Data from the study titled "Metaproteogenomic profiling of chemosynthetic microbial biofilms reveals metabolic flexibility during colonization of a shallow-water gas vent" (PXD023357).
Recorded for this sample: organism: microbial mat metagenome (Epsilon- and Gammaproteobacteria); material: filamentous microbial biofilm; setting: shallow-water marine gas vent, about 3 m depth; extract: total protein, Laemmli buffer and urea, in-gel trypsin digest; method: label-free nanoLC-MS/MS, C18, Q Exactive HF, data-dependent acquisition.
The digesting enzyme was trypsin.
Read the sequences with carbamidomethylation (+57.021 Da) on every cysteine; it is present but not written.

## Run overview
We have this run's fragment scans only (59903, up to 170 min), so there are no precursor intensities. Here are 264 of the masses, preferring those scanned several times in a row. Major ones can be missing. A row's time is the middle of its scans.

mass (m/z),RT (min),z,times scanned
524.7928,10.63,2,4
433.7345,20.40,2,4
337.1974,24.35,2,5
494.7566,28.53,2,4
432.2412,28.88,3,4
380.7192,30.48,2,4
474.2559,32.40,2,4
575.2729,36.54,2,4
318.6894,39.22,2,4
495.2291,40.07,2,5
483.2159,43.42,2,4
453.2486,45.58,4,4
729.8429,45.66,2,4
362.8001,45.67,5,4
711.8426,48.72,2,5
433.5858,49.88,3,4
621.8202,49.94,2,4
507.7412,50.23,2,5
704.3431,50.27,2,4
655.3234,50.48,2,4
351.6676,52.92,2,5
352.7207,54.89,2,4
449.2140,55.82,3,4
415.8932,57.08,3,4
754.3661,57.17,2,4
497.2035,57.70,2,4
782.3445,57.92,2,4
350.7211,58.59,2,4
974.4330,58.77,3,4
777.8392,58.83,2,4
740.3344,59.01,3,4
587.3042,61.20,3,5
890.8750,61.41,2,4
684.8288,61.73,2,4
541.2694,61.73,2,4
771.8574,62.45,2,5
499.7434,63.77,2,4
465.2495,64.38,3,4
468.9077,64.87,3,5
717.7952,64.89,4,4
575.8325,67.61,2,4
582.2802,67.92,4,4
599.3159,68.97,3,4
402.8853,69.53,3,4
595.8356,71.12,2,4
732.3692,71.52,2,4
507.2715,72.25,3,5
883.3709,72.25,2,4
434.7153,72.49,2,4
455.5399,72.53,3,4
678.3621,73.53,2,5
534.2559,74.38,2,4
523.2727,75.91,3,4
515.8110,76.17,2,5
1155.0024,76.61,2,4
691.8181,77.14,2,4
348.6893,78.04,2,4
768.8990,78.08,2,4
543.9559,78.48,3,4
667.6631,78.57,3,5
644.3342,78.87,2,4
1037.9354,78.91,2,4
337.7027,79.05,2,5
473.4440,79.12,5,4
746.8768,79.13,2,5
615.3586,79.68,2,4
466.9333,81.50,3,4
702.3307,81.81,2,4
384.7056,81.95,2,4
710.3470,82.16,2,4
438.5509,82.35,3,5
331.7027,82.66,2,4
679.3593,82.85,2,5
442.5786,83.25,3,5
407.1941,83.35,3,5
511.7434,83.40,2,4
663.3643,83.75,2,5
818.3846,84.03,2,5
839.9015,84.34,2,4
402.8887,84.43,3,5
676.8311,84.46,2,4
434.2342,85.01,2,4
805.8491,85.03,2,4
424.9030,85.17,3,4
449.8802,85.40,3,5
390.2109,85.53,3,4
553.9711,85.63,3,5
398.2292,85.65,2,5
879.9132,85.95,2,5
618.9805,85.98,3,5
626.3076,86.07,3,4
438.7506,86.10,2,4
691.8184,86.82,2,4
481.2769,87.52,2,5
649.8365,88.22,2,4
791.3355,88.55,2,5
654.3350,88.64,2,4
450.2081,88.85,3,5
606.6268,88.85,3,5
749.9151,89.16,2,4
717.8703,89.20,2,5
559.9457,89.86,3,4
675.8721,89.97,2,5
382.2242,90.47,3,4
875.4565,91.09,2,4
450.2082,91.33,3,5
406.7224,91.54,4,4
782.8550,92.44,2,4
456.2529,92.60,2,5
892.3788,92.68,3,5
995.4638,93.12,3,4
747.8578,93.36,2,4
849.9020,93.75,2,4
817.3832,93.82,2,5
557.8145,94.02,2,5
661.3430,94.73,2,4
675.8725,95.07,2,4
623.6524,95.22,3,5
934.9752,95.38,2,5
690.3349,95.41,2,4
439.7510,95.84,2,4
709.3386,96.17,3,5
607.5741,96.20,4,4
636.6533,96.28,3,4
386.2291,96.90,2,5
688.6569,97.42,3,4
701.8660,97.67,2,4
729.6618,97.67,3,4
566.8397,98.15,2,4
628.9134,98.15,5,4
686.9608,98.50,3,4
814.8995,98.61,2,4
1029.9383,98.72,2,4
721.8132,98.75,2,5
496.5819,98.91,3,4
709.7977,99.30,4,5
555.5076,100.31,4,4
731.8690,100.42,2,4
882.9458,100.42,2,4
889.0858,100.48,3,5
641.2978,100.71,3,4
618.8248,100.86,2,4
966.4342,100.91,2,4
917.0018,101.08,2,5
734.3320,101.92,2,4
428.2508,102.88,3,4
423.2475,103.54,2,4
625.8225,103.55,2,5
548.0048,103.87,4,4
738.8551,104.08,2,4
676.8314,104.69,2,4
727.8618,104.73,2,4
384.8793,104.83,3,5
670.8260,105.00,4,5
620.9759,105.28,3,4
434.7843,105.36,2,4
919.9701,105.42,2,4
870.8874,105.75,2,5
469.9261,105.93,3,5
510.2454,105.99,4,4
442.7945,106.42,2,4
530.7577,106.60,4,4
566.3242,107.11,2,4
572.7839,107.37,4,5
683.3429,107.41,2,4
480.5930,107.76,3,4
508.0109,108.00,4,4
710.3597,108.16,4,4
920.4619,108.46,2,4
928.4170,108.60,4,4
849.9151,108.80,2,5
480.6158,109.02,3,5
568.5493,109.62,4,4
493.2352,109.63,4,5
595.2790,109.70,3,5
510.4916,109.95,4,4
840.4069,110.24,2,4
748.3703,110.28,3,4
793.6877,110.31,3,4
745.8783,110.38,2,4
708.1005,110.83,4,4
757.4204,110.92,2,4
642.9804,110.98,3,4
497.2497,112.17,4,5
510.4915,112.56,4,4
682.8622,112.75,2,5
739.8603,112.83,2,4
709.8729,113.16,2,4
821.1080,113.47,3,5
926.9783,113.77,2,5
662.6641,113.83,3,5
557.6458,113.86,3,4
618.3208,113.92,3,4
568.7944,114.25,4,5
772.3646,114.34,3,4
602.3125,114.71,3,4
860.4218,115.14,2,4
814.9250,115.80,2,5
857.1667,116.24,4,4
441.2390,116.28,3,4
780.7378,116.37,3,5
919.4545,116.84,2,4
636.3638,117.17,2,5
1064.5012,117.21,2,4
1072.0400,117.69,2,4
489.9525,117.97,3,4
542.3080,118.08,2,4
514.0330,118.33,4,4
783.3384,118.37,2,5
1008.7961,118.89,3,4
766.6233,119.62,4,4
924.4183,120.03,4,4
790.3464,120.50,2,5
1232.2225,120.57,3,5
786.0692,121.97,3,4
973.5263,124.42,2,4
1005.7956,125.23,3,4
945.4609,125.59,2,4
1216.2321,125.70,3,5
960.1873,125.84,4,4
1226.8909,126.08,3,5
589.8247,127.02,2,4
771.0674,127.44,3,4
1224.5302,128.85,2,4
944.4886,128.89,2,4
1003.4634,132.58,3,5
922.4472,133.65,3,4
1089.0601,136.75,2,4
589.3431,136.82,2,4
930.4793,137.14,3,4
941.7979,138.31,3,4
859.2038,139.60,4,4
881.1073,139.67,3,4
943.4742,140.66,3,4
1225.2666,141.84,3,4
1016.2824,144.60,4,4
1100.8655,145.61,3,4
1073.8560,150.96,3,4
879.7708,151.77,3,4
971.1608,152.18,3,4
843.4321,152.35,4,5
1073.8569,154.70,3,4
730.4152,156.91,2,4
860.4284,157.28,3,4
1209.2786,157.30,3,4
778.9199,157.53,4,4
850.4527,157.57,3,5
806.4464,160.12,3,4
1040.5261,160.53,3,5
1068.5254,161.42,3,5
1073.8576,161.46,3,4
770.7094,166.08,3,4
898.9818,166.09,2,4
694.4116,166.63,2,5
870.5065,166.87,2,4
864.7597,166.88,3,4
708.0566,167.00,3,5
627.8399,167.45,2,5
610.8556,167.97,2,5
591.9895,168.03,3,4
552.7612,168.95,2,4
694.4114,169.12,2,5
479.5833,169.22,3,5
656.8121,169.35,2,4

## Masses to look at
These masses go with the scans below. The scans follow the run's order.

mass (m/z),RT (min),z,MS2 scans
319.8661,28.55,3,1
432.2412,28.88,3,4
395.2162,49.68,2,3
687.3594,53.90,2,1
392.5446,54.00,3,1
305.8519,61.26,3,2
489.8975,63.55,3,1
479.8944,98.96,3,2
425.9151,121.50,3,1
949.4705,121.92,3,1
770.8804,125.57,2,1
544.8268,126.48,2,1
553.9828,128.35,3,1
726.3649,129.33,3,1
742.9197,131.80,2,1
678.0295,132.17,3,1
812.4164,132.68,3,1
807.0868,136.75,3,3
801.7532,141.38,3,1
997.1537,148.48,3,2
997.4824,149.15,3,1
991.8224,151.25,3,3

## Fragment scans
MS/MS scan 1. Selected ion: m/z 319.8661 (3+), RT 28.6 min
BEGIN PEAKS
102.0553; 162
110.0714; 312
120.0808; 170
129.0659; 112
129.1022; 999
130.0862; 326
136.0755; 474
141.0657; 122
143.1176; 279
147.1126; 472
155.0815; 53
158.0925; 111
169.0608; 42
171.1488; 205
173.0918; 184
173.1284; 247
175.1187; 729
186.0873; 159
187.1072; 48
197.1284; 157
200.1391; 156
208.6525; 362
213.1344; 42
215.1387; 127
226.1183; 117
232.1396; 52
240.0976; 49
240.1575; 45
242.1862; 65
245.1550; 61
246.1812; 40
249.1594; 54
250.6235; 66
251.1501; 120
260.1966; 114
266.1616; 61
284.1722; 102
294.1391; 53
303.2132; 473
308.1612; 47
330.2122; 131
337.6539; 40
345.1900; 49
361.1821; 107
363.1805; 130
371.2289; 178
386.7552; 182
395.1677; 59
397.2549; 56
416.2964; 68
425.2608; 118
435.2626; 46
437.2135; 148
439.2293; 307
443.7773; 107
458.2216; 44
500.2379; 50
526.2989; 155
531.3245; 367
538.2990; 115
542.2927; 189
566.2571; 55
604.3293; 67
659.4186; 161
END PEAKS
Candidate: ANLKDIKR (prob. 0.99)
Peak annotations: 158.0925: a2, 169.0608: b2-NH3, 175.1187: y1, 186.0873: b2, 200.1391: y3-NH3^2, 208.6525: y3^2, 303.2132: y2, 330.2122: y5^2, 386.7552: y6^2, 416.2964: y3, 435.2626: y7-NH3^2, 443.7773: y7^2, 531.3245: y4, 542.2927: b5, 659.4186: y5

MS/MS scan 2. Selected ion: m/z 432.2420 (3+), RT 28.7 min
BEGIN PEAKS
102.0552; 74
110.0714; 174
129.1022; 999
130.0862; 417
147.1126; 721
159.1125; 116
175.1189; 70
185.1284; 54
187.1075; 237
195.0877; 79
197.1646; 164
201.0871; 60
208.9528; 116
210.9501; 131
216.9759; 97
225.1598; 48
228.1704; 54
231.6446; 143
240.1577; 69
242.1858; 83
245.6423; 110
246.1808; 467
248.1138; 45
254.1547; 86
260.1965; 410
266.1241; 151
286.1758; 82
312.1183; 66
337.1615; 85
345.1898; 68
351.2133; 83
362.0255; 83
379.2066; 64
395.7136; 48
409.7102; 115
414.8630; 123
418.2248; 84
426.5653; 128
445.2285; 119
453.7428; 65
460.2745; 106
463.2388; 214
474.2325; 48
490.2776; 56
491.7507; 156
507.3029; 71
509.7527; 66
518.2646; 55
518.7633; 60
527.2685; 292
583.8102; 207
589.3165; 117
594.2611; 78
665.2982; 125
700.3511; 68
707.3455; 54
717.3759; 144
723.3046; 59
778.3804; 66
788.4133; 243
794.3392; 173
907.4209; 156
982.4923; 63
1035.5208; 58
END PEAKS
Candidate: KIAGHAQEAEIK (prob. 0.99)
Peak annotations: 102.0552: imm E, 110.0714: imm H, 129.1022: y1-H2O, 130.0862: y1-NH3, 147.1126: y1, 185.1284: internal-IA, 195.0877: internal-GH, 201.0871: internal-EA, 225.1598: b2-NH3, 242.1858: b2, 245.6423: b5-NH3^2, 254.1547: b5^2, 260.1965: y2, 266.1241: internal-AGH, 337.1615: internal-HAQ, 345.1898: b7-NH3^2, 379.2066: internal-IAGH, 409.7102: b8-NH3^2, 418.2248: b8^2, 426.5653: precursor-NH3^3, 445.2285: b9-NH3^2, 453.7428: b9^2, 460.2745: y4, 463.2388: y8^2, 490.2776: b5-NH3, 491.7507: y9^2, 507.3029: b5, 509.7527: b10-NH3^2, 518.2646: b10^2, 518.7633: b10^2 13C, 527.2685: y10^2, 583.8102: y11^2, 589.3165: y5, 700.3511: y6-NH3, 717.3759: y6, 788.4133: y7, 982.4923: y9, 1035.5208: b10

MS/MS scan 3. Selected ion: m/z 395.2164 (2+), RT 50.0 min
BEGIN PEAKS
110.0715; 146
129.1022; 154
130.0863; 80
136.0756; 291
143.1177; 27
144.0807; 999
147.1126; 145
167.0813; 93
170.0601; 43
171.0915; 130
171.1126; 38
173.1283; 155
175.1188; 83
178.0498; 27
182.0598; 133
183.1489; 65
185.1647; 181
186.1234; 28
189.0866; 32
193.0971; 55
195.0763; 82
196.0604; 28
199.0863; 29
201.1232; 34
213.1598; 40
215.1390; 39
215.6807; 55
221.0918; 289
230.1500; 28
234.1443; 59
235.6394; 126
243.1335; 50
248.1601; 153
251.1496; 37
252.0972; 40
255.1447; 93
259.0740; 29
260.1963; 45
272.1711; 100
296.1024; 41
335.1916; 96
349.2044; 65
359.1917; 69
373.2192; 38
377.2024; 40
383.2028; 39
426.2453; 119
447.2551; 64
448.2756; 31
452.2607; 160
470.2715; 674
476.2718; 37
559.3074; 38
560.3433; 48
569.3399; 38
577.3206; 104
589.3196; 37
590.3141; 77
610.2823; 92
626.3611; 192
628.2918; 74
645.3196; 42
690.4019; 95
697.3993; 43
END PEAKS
Candidate: YGVPTPR (prob. 0.99)
Peak annotations: 136.0756: imm Y, 175.1188: y1, 193.0971: a2, 221.0918: b2, 235.6394: y4^2, 255.1447: y2-NH3, 272.1711: y2, 373.2192: y3, 452.2607: y4-H2O, 470.2715: y4, 569.3399: y5, 626.3611: y6

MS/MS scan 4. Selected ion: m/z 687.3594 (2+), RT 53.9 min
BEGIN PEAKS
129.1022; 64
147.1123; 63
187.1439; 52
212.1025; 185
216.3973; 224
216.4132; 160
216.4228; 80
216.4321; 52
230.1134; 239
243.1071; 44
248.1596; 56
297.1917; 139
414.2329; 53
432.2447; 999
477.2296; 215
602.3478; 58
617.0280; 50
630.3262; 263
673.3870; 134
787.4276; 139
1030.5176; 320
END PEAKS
Candidate: GATINENAGIPSTK as its M+1 isotope (prob. 0.99)
Peak annotations: 129.1022: y1-H2O, 147.1123: y1, 212.1025: b3-H2O, 230.1134: b3, 243.1071: internal-NAG, 248.1596: y2, 414.2329: y4-H2O, 432.2447: y4, 602.3478: y6, 673.3870: y7, 787.4276: y8, 1030.5176: y10

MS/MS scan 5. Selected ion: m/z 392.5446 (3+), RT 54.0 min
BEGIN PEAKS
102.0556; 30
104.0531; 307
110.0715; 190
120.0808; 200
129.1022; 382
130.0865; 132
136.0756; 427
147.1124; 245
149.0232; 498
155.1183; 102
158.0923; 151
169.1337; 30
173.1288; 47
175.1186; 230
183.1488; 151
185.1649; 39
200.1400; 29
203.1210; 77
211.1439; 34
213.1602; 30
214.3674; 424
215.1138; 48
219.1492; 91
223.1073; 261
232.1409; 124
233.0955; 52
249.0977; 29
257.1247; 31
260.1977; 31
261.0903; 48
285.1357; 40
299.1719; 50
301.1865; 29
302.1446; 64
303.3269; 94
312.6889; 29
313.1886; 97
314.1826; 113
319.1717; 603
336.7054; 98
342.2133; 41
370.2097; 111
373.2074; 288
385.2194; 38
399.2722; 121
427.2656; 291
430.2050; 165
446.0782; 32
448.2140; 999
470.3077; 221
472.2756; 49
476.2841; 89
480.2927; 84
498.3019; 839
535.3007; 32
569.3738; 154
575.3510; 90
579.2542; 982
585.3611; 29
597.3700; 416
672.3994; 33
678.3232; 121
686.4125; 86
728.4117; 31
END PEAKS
Candidate: KGGALAVMESGR (prob. 0.99)
Peak annotations: 102.0556: imm E, 104.0531: imm M, 158.0923: y1-NH3, 175.1186: y1, 215.1138: y2-NH3, 232.1409: y2, 233.0955: internal-ME-CO, 261.0903: internal-ME, 299.1719: internal-GGAL, 302.1446: y3-NH3, 313.1886: internal-GALA, 314.1826: b4, 319.1717: y3, 399.2722: a5, 427.2656: b5, 430.2050: y4-H2O, 448.2140: y4, 470.3077: a6, 480.2927: b6-H2O, 498.3019: b6, 569.3738: a7, 579.2542: y5, 597.3700: b7, 678.3232: y6, 728.4117: b8

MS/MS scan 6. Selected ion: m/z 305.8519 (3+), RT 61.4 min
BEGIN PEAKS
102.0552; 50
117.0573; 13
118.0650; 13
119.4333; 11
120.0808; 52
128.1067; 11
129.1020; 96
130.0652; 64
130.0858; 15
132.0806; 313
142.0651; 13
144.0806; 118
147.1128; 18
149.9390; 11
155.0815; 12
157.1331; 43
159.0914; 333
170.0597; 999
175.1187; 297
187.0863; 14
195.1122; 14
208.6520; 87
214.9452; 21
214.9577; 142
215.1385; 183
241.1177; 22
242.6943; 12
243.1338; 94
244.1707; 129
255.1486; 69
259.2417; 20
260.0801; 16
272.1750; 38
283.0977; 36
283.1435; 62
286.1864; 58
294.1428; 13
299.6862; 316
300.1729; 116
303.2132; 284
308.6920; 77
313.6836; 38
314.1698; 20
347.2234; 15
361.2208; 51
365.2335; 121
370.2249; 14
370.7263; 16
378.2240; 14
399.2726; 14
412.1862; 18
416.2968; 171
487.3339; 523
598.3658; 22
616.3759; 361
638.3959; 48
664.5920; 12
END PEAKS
Candidate: WIEALKR (prob. 0.99)
Peak annotations: 102.0552: imm E, 159.0914: imm W, 175.1187: y1, 208.6520: y3^2, 215.1385: internal-IE-CO, 243.1338: internal-IE, 244.1707: y4^2, 272.1750: a2, 286.1864: y2-NH3, 299.6862: y5-H2O^2, 300.1729: b2, 303.2132: y2, 308.6920: y5^2, 314.1698: internal-IEA, 365.2335: y6^2, 399.2726: y3-NH3, 416.2968: y3, 487.3339: y4, 598.3658: y5-H2O, 616.3759: y5

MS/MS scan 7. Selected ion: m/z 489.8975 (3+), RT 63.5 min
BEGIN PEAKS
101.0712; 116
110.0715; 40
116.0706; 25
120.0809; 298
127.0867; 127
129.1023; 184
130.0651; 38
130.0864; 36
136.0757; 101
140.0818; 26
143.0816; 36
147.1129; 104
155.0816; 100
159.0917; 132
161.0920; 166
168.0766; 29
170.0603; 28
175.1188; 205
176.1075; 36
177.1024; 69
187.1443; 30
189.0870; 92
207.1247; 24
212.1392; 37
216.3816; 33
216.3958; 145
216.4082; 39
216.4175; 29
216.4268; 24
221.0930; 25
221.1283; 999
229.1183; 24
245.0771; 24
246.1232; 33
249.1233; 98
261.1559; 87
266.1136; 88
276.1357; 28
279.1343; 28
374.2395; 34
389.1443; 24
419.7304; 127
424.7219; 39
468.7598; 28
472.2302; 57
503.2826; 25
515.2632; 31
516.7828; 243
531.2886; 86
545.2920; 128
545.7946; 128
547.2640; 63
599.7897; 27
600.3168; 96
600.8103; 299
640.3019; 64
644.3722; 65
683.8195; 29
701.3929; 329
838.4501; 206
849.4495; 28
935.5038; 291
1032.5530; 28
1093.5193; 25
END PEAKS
Candidate: no confident match

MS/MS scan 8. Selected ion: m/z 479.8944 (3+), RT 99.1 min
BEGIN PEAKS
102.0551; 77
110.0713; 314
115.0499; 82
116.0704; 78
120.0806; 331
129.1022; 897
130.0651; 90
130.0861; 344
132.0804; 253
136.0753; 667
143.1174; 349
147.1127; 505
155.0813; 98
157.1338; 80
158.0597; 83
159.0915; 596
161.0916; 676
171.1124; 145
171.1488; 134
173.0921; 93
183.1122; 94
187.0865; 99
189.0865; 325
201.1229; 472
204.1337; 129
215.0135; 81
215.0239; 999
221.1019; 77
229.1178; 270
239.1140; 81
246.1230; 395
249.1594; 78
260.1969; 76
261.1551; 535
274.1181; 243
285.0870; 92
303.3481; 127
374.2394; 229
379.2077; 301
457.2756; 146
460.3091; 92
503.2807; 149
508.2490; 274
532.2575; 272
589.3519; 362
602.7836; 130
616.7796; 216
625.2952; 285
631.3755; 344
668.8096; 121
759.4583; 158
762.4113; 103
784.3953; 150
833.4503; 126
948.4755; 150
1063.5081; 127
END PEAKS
Candidate: TSWDDAMKEIGGK (prob. 0.99)
Peak annotations: 102.0551: imm E, 129.1022: y1-H2O, 130.0861: y1-NH3, 147.1127: y1, 159.0915: imm W, 161.0916: a2, 189.0865: b2, 204.1337: y2, 261.1551: y3, 374.2394: y4, 503.2807: y5, 532.2575: y10^2, 616.7796: y11-NH3^2, 625.2952: y11^2, 631.3755: y6, 668.8096: y12^2, 762.4113: y7, 833.4503: y8, 948.4755: y9, 1063.5081: y10

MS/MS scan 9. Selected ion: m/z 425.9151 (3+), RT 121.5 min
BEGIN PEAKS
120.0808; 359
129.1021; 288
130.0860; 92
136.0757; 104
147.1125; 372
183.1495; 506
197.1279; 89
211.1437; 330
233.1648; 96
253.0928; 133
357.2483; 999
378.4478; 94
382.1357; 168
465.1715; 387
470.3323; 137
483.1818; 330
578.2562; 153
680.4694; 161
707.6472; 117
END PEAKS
Candidate: DHETLPLIPIK (prob. 0.99)
Peak annotations: 129.1021: y1-H2O, 130.0860: y1-NH3, 147.1125: y1, 183.1495: internal-LP-CO, 211.1437: internal-LP, 253.0928: b2, 357.2483: y3, 382.1357: b3, 465.1715: b4-H2O, 470.3323: y4, 483.1818: b4, 578.2562: b5-H2O, 680.4694: y6

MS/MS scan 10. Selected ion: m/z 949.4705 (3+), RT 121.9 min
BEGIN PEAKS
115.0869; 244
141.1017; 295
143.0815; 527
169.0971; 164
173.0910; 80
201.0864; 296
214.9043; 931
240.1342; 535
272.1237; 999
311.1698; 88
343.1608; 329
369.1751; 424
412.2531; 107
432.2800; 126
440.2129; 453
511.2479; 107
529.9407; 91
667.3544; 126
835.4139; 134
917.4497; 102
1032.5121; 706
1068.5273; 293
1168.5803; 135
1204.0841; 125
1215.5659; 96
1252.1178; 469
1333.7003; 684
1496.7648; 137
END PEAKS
Candidate: unassigned

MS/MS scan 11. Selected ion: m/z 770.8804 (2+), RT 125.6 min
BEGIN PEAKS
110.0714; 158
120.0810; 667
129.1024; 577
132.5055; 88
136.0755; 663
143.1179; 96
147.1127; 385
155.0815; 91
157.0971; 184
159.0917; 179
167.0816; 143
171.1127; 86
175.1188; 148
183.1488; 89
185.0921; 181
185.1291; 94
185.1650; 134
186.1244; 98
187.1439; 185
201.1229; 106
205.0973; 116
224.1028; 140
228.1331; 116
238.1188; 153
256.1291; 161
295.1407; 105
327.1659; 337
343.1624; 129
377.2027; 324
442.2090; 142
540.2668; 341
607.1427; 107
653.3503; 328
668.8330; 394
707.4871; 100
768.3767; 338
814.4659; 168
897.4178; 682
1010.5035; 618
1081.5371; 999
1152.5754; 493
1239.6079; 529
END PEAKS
Candidate: FGPSAALEDLYTEK (prob. 0.99)
Peak annotations: 120.0810: imm F, 129.1024: y1-H2O, 136.0755: imm Y, 147.1127: y1, 155.0815: internal-GP, 157.0971: internal-PS-CO, 167.0816: internal-PS-H2O, 185.0921: internal-PS, 185.1291: internal-AL, 205.0973: b2, 238.1188: internal-PSA-H2O, 256.1291: internal-PSA, 327.1659: internal-PSAA, 377.2027: y3, 442.2090: b5-H2O, 540.2668: y4, 653.3503: y5, 668.8330: y12^2, 768.3767: y6, 897.4178: y7, 1010.5035: y8, 1081.5371: y9, 1152.5754: y10, 1239.6079: y11

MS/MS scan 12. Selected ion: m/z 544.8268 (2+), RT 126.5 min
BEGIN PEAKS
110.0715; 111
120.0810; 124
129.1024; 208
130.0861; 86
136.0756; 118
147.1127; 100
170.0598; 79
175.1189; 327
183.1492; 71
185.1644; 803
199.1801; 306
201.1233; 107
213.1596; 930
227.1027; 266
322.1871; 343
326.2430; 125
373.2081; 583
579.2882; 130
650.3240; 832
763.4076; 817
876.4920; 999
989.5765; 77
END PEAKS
Candidate: VLLLAQEFR (prob. 0.99)
Peak annotations: 120.0810: imm F, 175.1189: y1, 185.1644: a2, 213.1596: b2, 322.1871: y2, 326.2430: b3, 579.2882: y4, 650.3240: y5, 763.4076: y6, 876.4920: y7, 989.5765: y8

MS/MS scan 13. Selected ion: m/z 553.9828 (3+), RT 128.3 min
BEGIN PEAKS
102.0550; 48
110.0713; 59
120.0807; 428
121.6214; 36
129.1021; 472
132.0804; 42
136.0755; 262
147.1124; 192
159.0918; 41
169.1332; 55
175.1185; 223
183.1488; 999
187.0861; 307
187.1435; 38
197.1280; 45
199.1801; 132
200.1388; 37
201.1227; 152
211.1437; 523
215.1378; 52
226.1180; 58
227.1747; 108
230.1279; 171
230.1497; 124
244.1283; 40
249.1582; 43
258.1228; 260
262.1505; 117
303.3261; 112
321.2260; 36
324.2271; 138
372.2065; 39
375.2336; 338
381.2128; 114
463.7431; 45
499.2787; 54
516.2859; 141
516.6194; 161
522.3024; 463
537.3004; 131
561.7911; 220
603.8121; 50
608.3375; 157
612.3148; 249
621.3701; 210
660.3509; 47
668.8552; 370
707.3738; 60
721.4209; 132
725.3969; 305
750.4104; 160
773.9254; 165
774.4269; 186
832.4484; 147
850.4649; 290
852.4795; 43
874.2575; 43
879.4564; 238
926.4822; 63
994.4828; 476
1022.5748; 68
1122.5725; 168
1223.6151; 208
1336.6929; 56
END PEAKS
Candidate: IPLLTKDEEVFLSR (prob. 0.99)
Peak annotations: 102.0550: imm E, 120.0807: imm F, 175.1185: y1, 183.1488: a2, 187.1435: internal-LT-CO, 197.1280: internal-LT-H2O, 199.1801: internal-LL-CO, 201.1227: internal-LS, 211.1437: b2, 215.1378: internal-LT, 227.1747: internal-LL, 230.1497: internal-TK, 244.1283: internal-KD, 262.1505: y2, 324.2271: b3, 375.2336: y3, 516.2859: y13^3, 516.6194: y13^3 13C, 522.3024: y4, 561.7911: y9^2, 612.3148: y10^2, 621.3701: y5, 668.8552: y11^2, 725.3969: y12^2, 750.4104: y6, 773.9254: y13^2, 774.4269: y13^2 13C, 879.4564: y7, 994.4828: y8, 1122.5725: y9, 1223.6151: y10

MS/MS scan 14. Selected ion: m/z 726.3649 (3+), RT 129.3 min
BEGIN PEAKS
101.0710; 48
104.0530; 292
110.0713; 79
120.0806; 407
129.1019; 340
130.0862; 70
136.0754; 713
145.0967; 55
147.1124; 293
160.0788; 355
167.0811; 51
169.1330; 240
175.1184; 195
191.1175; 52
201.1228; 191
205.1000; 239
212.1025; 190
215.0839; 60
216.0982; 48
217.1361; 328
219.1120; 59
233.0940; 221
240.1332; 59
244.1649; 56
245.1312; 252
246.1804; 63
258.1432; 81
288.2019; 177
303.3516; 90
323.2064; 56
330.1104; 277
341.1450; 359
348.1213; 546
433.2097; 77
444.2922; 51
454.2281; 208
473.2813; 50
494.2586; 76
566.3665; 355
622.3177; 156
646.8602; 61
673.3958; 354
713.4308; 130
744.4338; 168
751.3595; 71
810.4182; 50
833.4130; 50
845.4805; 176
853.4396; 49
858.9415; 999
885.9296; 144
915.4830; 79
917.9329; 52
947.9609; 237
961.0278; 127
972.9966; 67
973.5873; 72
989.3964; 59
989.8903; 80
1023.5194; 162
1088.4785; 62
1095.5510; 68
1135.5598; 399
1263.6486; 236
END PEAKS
Candidate: MTDIPNELKGDVIEQAFEK (prob. 0.99)
Peak annotations: 101.0710: imm Q, 104.0530: imm M, 120.0806: imm F, 129.1019: y1-H2O, 130.0862: y1-NH3, 147.1124: y1, 191.1175: internal-AF-CO, 205.1000: a2, 212.1025: internal-PN, 215.0839: b2-H2O, 219.1120: internal-AF, 233.0940: b2, 258.1432: y2-H2O, 330.1104: b3-H2O, 341.1450: internal-PNE, 348.1213: b3, 454.2281: internal-IPNE, 494.2586: y4, 622.3177: y5, 751.3595: y6, 810.4182: y14^2, 833.4130: b15-H2O^2, 858.9415: y15^2, 915.4830: y16^2, 972.9966: y17^2, 1023.5194: y18^2, 1135.5598: y10, 1263.6486: y11

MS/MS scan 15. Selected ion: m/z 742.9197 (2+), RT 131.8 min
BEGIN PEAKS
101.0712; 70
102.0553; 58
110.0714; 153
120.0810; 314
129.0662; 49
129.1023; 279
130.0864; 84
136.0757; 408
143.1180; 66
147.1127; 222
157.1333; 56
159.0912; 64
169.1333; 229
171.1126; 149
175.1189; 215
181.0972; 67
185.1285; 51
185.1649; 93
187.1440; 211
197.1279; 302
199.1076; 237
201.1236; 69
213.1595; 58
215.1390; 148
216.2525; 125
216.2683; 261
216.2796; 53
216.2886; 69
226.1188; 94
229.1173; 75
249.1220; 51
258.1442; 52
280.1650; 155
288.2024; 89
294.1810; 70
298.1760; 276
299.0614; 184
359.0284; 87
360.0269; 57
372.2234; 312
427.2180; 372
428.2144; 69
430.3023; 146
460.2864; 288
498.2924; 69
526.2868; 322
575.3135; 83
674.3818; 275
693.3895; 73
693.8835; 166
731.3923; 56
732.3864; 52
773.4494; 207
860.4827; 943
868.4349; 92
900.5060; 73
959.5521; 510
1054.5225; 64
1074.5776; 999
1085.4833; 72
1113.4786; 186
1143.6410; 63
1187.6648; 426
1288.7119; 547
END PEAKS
Candidate: VPTIDVSVVDLTAR (prob. 0.99)
Peak annotations: 169.1333: a2, 171.1126: internal-PT-CO, 175.1189: y1, 181.0972: internal-PT-H2O, 187.1440: internal-TI-CO, 197.1279: b2, 199.1076: internal-PT, 201.1236: internal-ID-CO, 215.1390: internal-TI, 229.1173: internal-ID, 280.1650: b3-H2O, 298.1760: b3, 427.2180: internal-PTID, 460.2864: y4, 498.2924: a5, 526.2868: b5, 575.3135: y5, 674.3818: y6, 693.3895: y13^2, 773.4494: y7, 860.4827: y8, 959.5521: y9, 1074.5776: y10, 1187.6648: y11, 1288.7119: y12

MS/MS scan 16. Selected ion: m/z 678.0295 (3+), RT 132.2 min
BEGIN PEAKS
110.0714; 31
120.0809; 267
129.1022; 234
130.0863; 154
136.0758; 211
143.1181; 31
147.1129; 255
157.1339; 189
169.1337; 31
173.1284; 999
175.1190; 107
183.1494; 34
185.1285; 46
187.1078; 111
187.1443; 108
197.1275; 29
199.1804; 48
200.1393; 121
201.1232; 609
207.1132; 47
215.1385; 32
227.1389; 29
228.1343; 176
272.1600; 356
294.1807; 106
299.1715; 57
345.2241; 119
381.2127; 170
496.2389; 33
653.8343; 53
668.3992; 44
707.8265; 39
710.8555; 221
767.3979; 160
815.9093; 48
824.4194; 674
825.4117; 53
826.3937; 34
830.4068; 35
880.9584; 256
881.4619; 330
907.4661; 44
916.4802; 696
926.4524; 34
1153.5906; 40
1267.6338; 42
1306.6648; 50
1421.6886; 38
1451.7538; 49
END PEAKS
Candidate: SLAININP[Oxidation]LRGEDLESFK (prob. 0.65); else other (prob. 0.35)
Peak annotations: 120.0809: imm F, 129.1022: y1-H2O, 130.0863: y1-NH3, 147.1129: y1, 157.1339: internal-LA-CO, 173.1284: a2, 185.1285: internal-LA, 200.1393: internal-IN-CO, 201.1232: b2, 227.1389: internal-P[Oxidation]L, 228.1343: internal-IN, 272.1600: b3, 294.1807: y2, 299.1715: internal-AIN, 381.2127: y3, 653.8343: y11^2, 710.8555: y12^2, 767.3979: y13^2, 815.9093: y14-NH3^2, 824.4194: y14^2, 880.9584: y15^2, 881.4619: y15^2 13C, 907.4661: y16-H2O^2, 916.4802: y16^2, 1306.6648: y11

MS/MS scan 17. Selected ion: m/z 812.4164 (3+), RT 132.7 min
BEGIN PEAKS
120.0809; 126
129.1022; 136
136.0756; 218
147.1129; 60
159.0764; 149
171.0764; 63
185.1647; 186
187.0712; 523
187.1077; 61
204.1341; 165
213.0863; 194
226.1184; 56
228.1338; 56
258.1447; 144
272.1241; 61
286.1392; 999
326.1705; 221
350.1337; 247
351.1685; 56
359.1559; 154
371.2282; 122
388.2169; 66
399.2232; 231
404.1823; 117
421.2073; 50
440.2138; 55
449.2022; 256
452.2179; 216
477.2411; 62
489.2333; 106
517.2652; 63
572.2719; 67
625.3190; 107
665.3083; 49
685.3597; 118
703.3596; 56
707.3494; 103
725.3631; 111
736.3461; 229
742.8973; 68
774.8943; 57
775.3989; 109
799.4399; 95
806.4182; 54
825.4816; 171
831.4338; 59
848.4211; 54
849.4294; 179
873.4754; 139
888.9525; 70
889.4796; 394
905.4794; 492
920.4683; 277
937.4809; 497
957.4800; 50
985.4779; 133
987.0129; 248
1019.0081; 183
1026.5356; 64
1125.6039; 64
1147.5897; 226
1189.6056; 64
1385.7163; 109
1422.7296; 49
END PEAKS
Candidate: GEVIYPDIVM[Dioxidation]IFHPQVITM[Oxidation]GK (prob. 0.90)
Peak annotations: 120.0809: imm F, 129.1022: y1-H2O, 136.0756: imm Y, 147.1129: y1, 159.0764: a2, 187.0712: b2, 187.1077: y2-NH3, 204.1341: y2, 213.0863: internal-PD, 226.1184: internal-PQ, 228.1338: internal-QV, 258.1447: a3, 286.1392: b3, 326.1705: internal-PDI, 351.1685: y3, 371.2282: a4, 388.2169: y4-CH4SO, 399.2232: b4, 452.2179: y4, 489.2333: internal-IYPD, 725.3631: y12^2, 742.8973: y13-CH4SO^2, 774.8943: y13^2, 775.3989: y7-NH3, 799.4399: y14-CH4SO^2, 806.4182: precursor-H2O^3, 825.4816: y8-CH4SO, 831.4338: y14^2, 888.9525: y15^2, 889.4796: y8, 905.4794: y16-CH4SO^2, 937.4809: y16^2, 987.0129: y17-CH4SO^2, 1019.0081: y17^2, 1026.5356: y9, 1189.6056: y20^2, 1385.7163: y12-CH4SO

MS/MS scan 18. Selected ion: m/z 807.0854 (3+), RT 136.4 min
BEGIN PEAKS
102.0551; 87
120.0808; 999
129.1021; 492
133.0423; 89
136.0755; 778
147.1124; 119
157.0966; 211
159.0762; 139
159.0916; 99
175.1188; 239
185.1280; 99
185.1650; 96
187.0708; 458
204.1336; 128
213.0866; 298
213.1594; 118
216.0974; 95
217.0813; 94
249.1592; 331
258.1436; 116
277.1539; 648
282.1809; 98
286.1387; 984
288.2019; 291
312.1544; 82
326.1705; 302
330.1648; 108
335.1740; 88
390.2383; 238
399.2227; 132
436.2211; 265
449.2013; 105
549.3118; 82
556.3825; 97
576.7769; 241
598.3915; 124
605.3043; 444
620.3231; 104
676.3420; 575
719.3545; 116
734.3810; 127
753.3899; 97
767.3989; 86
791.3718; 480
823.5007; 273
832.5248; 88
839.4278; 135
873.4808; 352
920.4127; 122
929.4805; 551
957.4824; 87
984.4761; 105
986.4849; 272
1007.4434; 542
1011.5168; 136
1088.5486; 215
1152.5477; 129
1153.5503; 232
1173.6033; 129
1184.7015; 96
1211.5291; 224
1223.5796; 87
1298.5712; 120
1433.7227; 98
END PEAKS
Against scan 17, the neutral mass is about 15.99 Da lighter. The peaks in common include scan 17's b2, b3, b4, y1 and y2. Moved by the same mass, divided by the ion's charge: that scan's y3 to 335.1740, y4 to 436.2211, y8 to 873.4808, y16^2 to 929.4805.
Candidate: GEVIYPDIVM[Oxidation]IFH[Oxidation]PQVITMGK (prob. 0.70); else other (prob. 0.30)
Peak annotations: 102.0551: imm E, 120.0808: imm F, 129.1021: y1-H2O, 136.0755: imm Y, 147.1124: y1, 159.0762: a2, 187.0708: b2, 204.1336: y2, 258.1436: a3, 286.1387: b3, 326.1705: internal-PDI, 335.1740: y3, 399.2227: b4, 436.2211: y4, 873.4808: y8, 929.4805: y16^2, 1173.6033: y10, 1433.7227: y12

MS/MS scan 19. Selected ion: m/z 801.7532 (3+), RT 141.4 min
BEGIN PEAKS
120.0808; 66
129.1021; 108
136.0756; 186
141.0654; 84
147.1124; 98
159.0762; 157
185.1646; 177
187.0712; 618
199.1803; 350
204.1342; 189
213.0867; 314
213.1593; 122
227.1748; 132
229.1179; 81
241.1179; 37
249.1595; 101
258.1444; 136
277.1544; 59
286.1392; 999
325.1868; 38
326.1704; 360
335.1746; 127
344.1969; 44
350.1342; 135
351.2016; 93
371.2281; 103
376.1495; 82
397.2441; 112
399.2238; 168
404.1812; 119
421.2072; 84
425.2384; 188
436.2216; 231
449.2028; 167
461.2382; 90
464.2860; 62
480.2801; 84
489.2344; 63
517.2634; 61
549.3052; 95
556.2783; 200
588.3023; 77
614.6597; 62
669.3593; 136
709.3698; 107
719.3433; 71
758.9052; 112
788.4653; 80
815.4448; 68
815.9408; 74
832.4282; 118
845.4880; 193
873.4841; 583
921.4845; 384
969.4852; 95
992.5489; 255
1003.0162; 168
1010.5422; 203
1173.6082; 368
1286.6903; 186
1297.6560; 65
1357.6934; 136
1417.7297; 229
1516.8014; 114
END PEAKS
Compared with scan 17, the neutral mass is about 31.99 Da lighter. The peaks in common include scan 17's b2, b3, b4, y1 and y2. Moved by the same mass, divided by the ion's charge: scan 17's y12^2 to 709.3698, y13^2 to 758.9052, y14^2 to 815.4448, y16^2 to 921.4845, y17^2 to 1003.0162.
Candidate: GEVIYPDIVM[Oxidation]IFHPQVITMGK (prob. 0.98)
Peak annotations: 120.0808: imm F, 129.1021: y1-H2O, 136.0756: imm Y, 147.1124: y1, 159.0762: a2, 185.1646: internal-VI-CO, 187.0712: b2, 204.1342: y2, 213.0867: internal-PD, 213.1593: internal-VI, 229.1179: internal-EV, 249.1595: internal-IY-CO, 258.1444: a3, 277.1544: internal-IY, 286.1392: b3, 325.1868: internal-PQV, 326.1704: internal-PDI, 335.1746: y3, 371.2281: a4, 376.1495: internal-YPD, 399.2238: b4, 425.2384: internal-PDIV, 436.2216: y4, 489.2344: internal-IYPD, 549.3052: y5, 709.3698: y12^2, 758.9052: y13^2, 815.4448: y14^2, 815.9408: y14^2 13C, 873.4841: y8, 921.4845: y16^2, 1003.0162: y17^2, 1010.5422: y9, 1173.6082: y20^2, 1417.7297: y12, 1516.8014: y13

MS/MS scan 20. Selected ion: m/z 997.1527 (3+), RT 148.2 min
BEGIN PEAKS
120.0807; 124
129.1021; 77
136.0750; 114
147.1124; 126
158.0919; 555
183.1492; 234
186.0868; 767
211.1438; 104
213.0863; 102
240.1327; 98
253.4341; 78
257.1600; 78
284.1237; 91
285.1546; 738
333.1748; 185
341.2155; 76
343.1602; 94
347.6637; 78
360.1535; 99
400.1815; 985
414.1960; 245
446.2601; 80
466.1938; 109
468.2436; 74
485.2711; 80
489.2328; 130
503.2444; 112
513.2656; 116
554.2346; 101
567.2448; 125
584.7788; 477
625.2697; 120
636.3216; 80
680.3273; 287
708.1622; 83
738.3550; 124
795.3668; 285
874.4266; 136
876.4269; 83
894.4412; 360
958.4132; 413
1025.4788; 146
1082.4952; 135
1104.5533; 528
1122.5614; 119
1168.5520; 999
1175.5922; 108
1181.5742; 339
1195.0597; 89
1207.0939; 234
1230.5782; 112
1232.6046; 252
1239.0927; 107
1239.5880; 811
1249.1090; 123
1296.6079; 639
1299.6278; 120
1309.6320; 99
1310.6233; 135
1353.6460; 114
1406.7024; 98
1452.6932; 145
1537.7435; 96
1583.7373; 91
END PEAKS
Candidate: NAVDIPGFDHALGVMGVGAPLYDLTM[Oxidation]DGK (prob. 0.99)
Peak annotations: 120.0807: imm F, 129.1021: y1-H2O, 136.0750: imm Y, 147.1124: y1, 158.0919: a2, 183.1492: internal-IP-CO, 186.0868: b2, 211.1438: internal-IP, 257.1600: a3, 284.1237: y5^2, 285.1546: b3, 341.2155: internal-ALGV, 400.1815: b4, 466.1938: y4, 485.2711: a5, 489.2328: internal-PLYD, 503.2444: y5-CH4SO, 513.2656: b5, 554.2346: internal-PGFDH, 567.2448: y5, 584.7788: y10^2, 625.2697: internal-PGFDHA, 680.3273: y6, 958.4132: y8, 1104.5533: y10-CH4SO, 1168.5520: y10, 1175.5922: y11-CH4SO, 1207.0939: y24-CH4SO^2, 1230.5782: y24-NH3^2, 1232.6046: b12-H2O, 1239.0927: y24^2, 1239.5880: y11, 1296.6079: y12, 1406.7024: b14, 1452.6932: y14, 1537.7435: b15, 1583.7373: y15

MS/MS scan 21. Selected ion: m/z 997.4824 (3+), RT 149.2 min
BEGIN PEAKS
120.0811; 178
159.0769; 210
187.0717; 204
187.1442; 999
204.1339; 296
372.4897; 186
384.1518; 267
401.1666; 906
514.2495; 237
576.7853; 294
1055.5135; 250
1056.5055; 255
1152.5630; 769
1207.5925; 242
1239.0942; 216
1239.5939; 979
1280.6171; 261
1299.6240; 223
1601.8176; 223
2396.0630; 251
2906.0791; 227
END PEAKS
Candidate: N[Deamidated]AVDIPGFDHALGVM[Oxidation]GVGAPLYDLTMDGK (prob. 0.50); else N[Deamidated]AVDIP[Oxidation]GFDHALGVMGVGAPLYDLTMDGK (prob. 0.35); else other (prob. 0.15)
The peaks do not settle the modification site.
Peak annotations (best match): 120.0811: imm F, 159.0769: a2, 187.0717: b2, 204.1339: y2, 401.1666: b4, 514.2495: b5, 576.7853: y10^2, 1055.5135: y9, 1152.5630: y10, 1239.0942: y24^2, 1280.6171: y12

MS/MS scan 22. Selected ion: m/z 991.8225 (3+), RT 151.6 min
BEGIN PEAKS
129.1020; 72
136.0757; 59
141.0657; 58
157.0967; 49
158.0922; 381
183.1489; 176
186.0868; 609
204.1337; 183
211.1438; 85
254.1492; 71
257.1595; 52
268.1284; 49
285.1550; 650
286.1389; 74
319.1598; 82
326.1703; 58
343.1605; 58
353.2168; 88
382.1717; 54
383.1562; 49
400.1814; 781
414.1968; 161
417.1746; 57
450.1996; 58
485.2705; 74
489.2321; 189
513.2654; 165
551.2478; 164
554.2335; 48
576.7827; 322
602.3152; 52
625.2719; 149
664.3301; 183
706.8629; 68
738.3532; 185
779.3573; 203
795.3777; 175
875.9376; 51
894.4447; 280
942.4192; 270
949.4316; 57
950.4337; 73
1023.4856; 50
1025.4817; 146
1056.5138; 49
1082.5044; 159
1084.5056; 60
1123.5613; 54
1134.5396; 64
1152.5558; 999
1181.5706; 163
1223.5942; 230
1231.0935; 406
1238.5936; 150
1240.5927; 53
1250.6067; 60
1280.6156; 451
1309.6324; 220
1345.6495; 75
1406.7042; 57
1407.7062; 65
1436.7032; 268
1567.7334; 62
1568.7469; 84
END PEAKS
Compared with scan 20, the neutral mass is about 15.99 Da lighter. The peaks in common include scan 20's b2, b3, b4, b5 and b14. Shifted by that mass: scan 20's y4 to 450.1996, y5 to 551.2478, y6 to 664.3301, y8 to 942.4192, y10 to 1152.5558.
Candidate: NAVDIPGFDHALGVMGVGAPLYDLTMDGK (prob. 0.99)
Peak annotations: 129.1020: y1-H2O, 136.0757: imm Y, 157.0967: internal-GV, 158.0922: a2, 183.1489: internal-IP-CO, 186.0868: b2, 204.1337: y2, 211.1438: internal-IP, 257.1595: a3, 268.1284: b3-NH3, 285.1550: b3, 286.1389: internal-AVD, 319.1598: y3, 326.1703: internal-DIP, 382.1717: b4-H2O, 383.1562: b4-NH3, 400.1814: b4, 417.1746: internal-PGFD, 450.1996: y4, 485.2705: a5, 489.2321: internal-PLYD, 513.2654: b5, 551.2478: y5, 554.2335: internal-PGFDH, 576.7827: y10^2, 602.3152: internal-PLYDL, 625.2719: internal-PGFDHA, 664.3301: y6, 779.3573: y7, 875.9376: b18^2, 942.4192: y8, 1134.5396: y10-H2O, 1152.5558: y10, 1223.5942: y11, 1231.0935: y24^2, 1250.6067: b12, 1280.6156: y12, 1406.7042: b14, 1407.7062: b14 13C, 1436.7032: y14, 1567.7334: y15, 1568.7469: y15 13C

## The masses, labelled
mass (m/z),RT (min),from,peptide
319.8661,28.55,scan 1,ANLKDIKR
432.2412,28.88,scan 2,KIAGHAQEAEIK
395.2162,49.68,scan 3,YGVPTPR
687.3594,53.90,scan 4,GATINENAGIPSTK as its M+1 isotope
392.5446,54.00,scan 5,KGGALAVMESGR
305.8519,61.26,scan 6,WIEALKR
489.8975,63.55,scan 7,not assigned
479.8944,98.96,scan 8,TSWDDAMKEIGGK
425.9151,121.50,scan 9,DHETLPLIPIK
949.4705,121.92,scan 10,not assigned
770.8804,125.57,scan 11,FGPSAALEDLYTEK
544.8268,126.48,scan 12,VLLLAQEFR
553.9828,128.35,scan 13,IPLLTKDEEVFLSR
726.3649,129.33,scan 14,MTDIPNELKGDVIEQAFEK
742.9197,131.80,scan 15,VPTIDVSVVDLTAR
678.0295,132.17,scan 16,SLAININP[Oxidation]LRGEDLESFK (uncertain)
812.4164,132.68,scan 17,GEVIYPDIVM[Dioxidation]IFHPQVITM[Oxidation]GK
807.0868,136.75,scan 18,GEVIYPDIVM[Oxidation]IFH[Oxidation]PQVITMGK (uncertain)
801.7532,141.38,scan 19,GEVIYPDIVM[Oxidation]IFHPQVITMGK
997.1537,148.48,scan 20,NAVDIPGFDHALGVMGVGAPLYDLTM[Oxidation]DGK
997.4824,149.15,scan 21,N[Deamidated]AVDIPGFDHALGVM[Oxidation]GVGAPLYDLTMDGK (site uncertain)
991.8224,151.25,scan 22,NAVDIPGFDHALGVMGVGAPLYDLTMDGK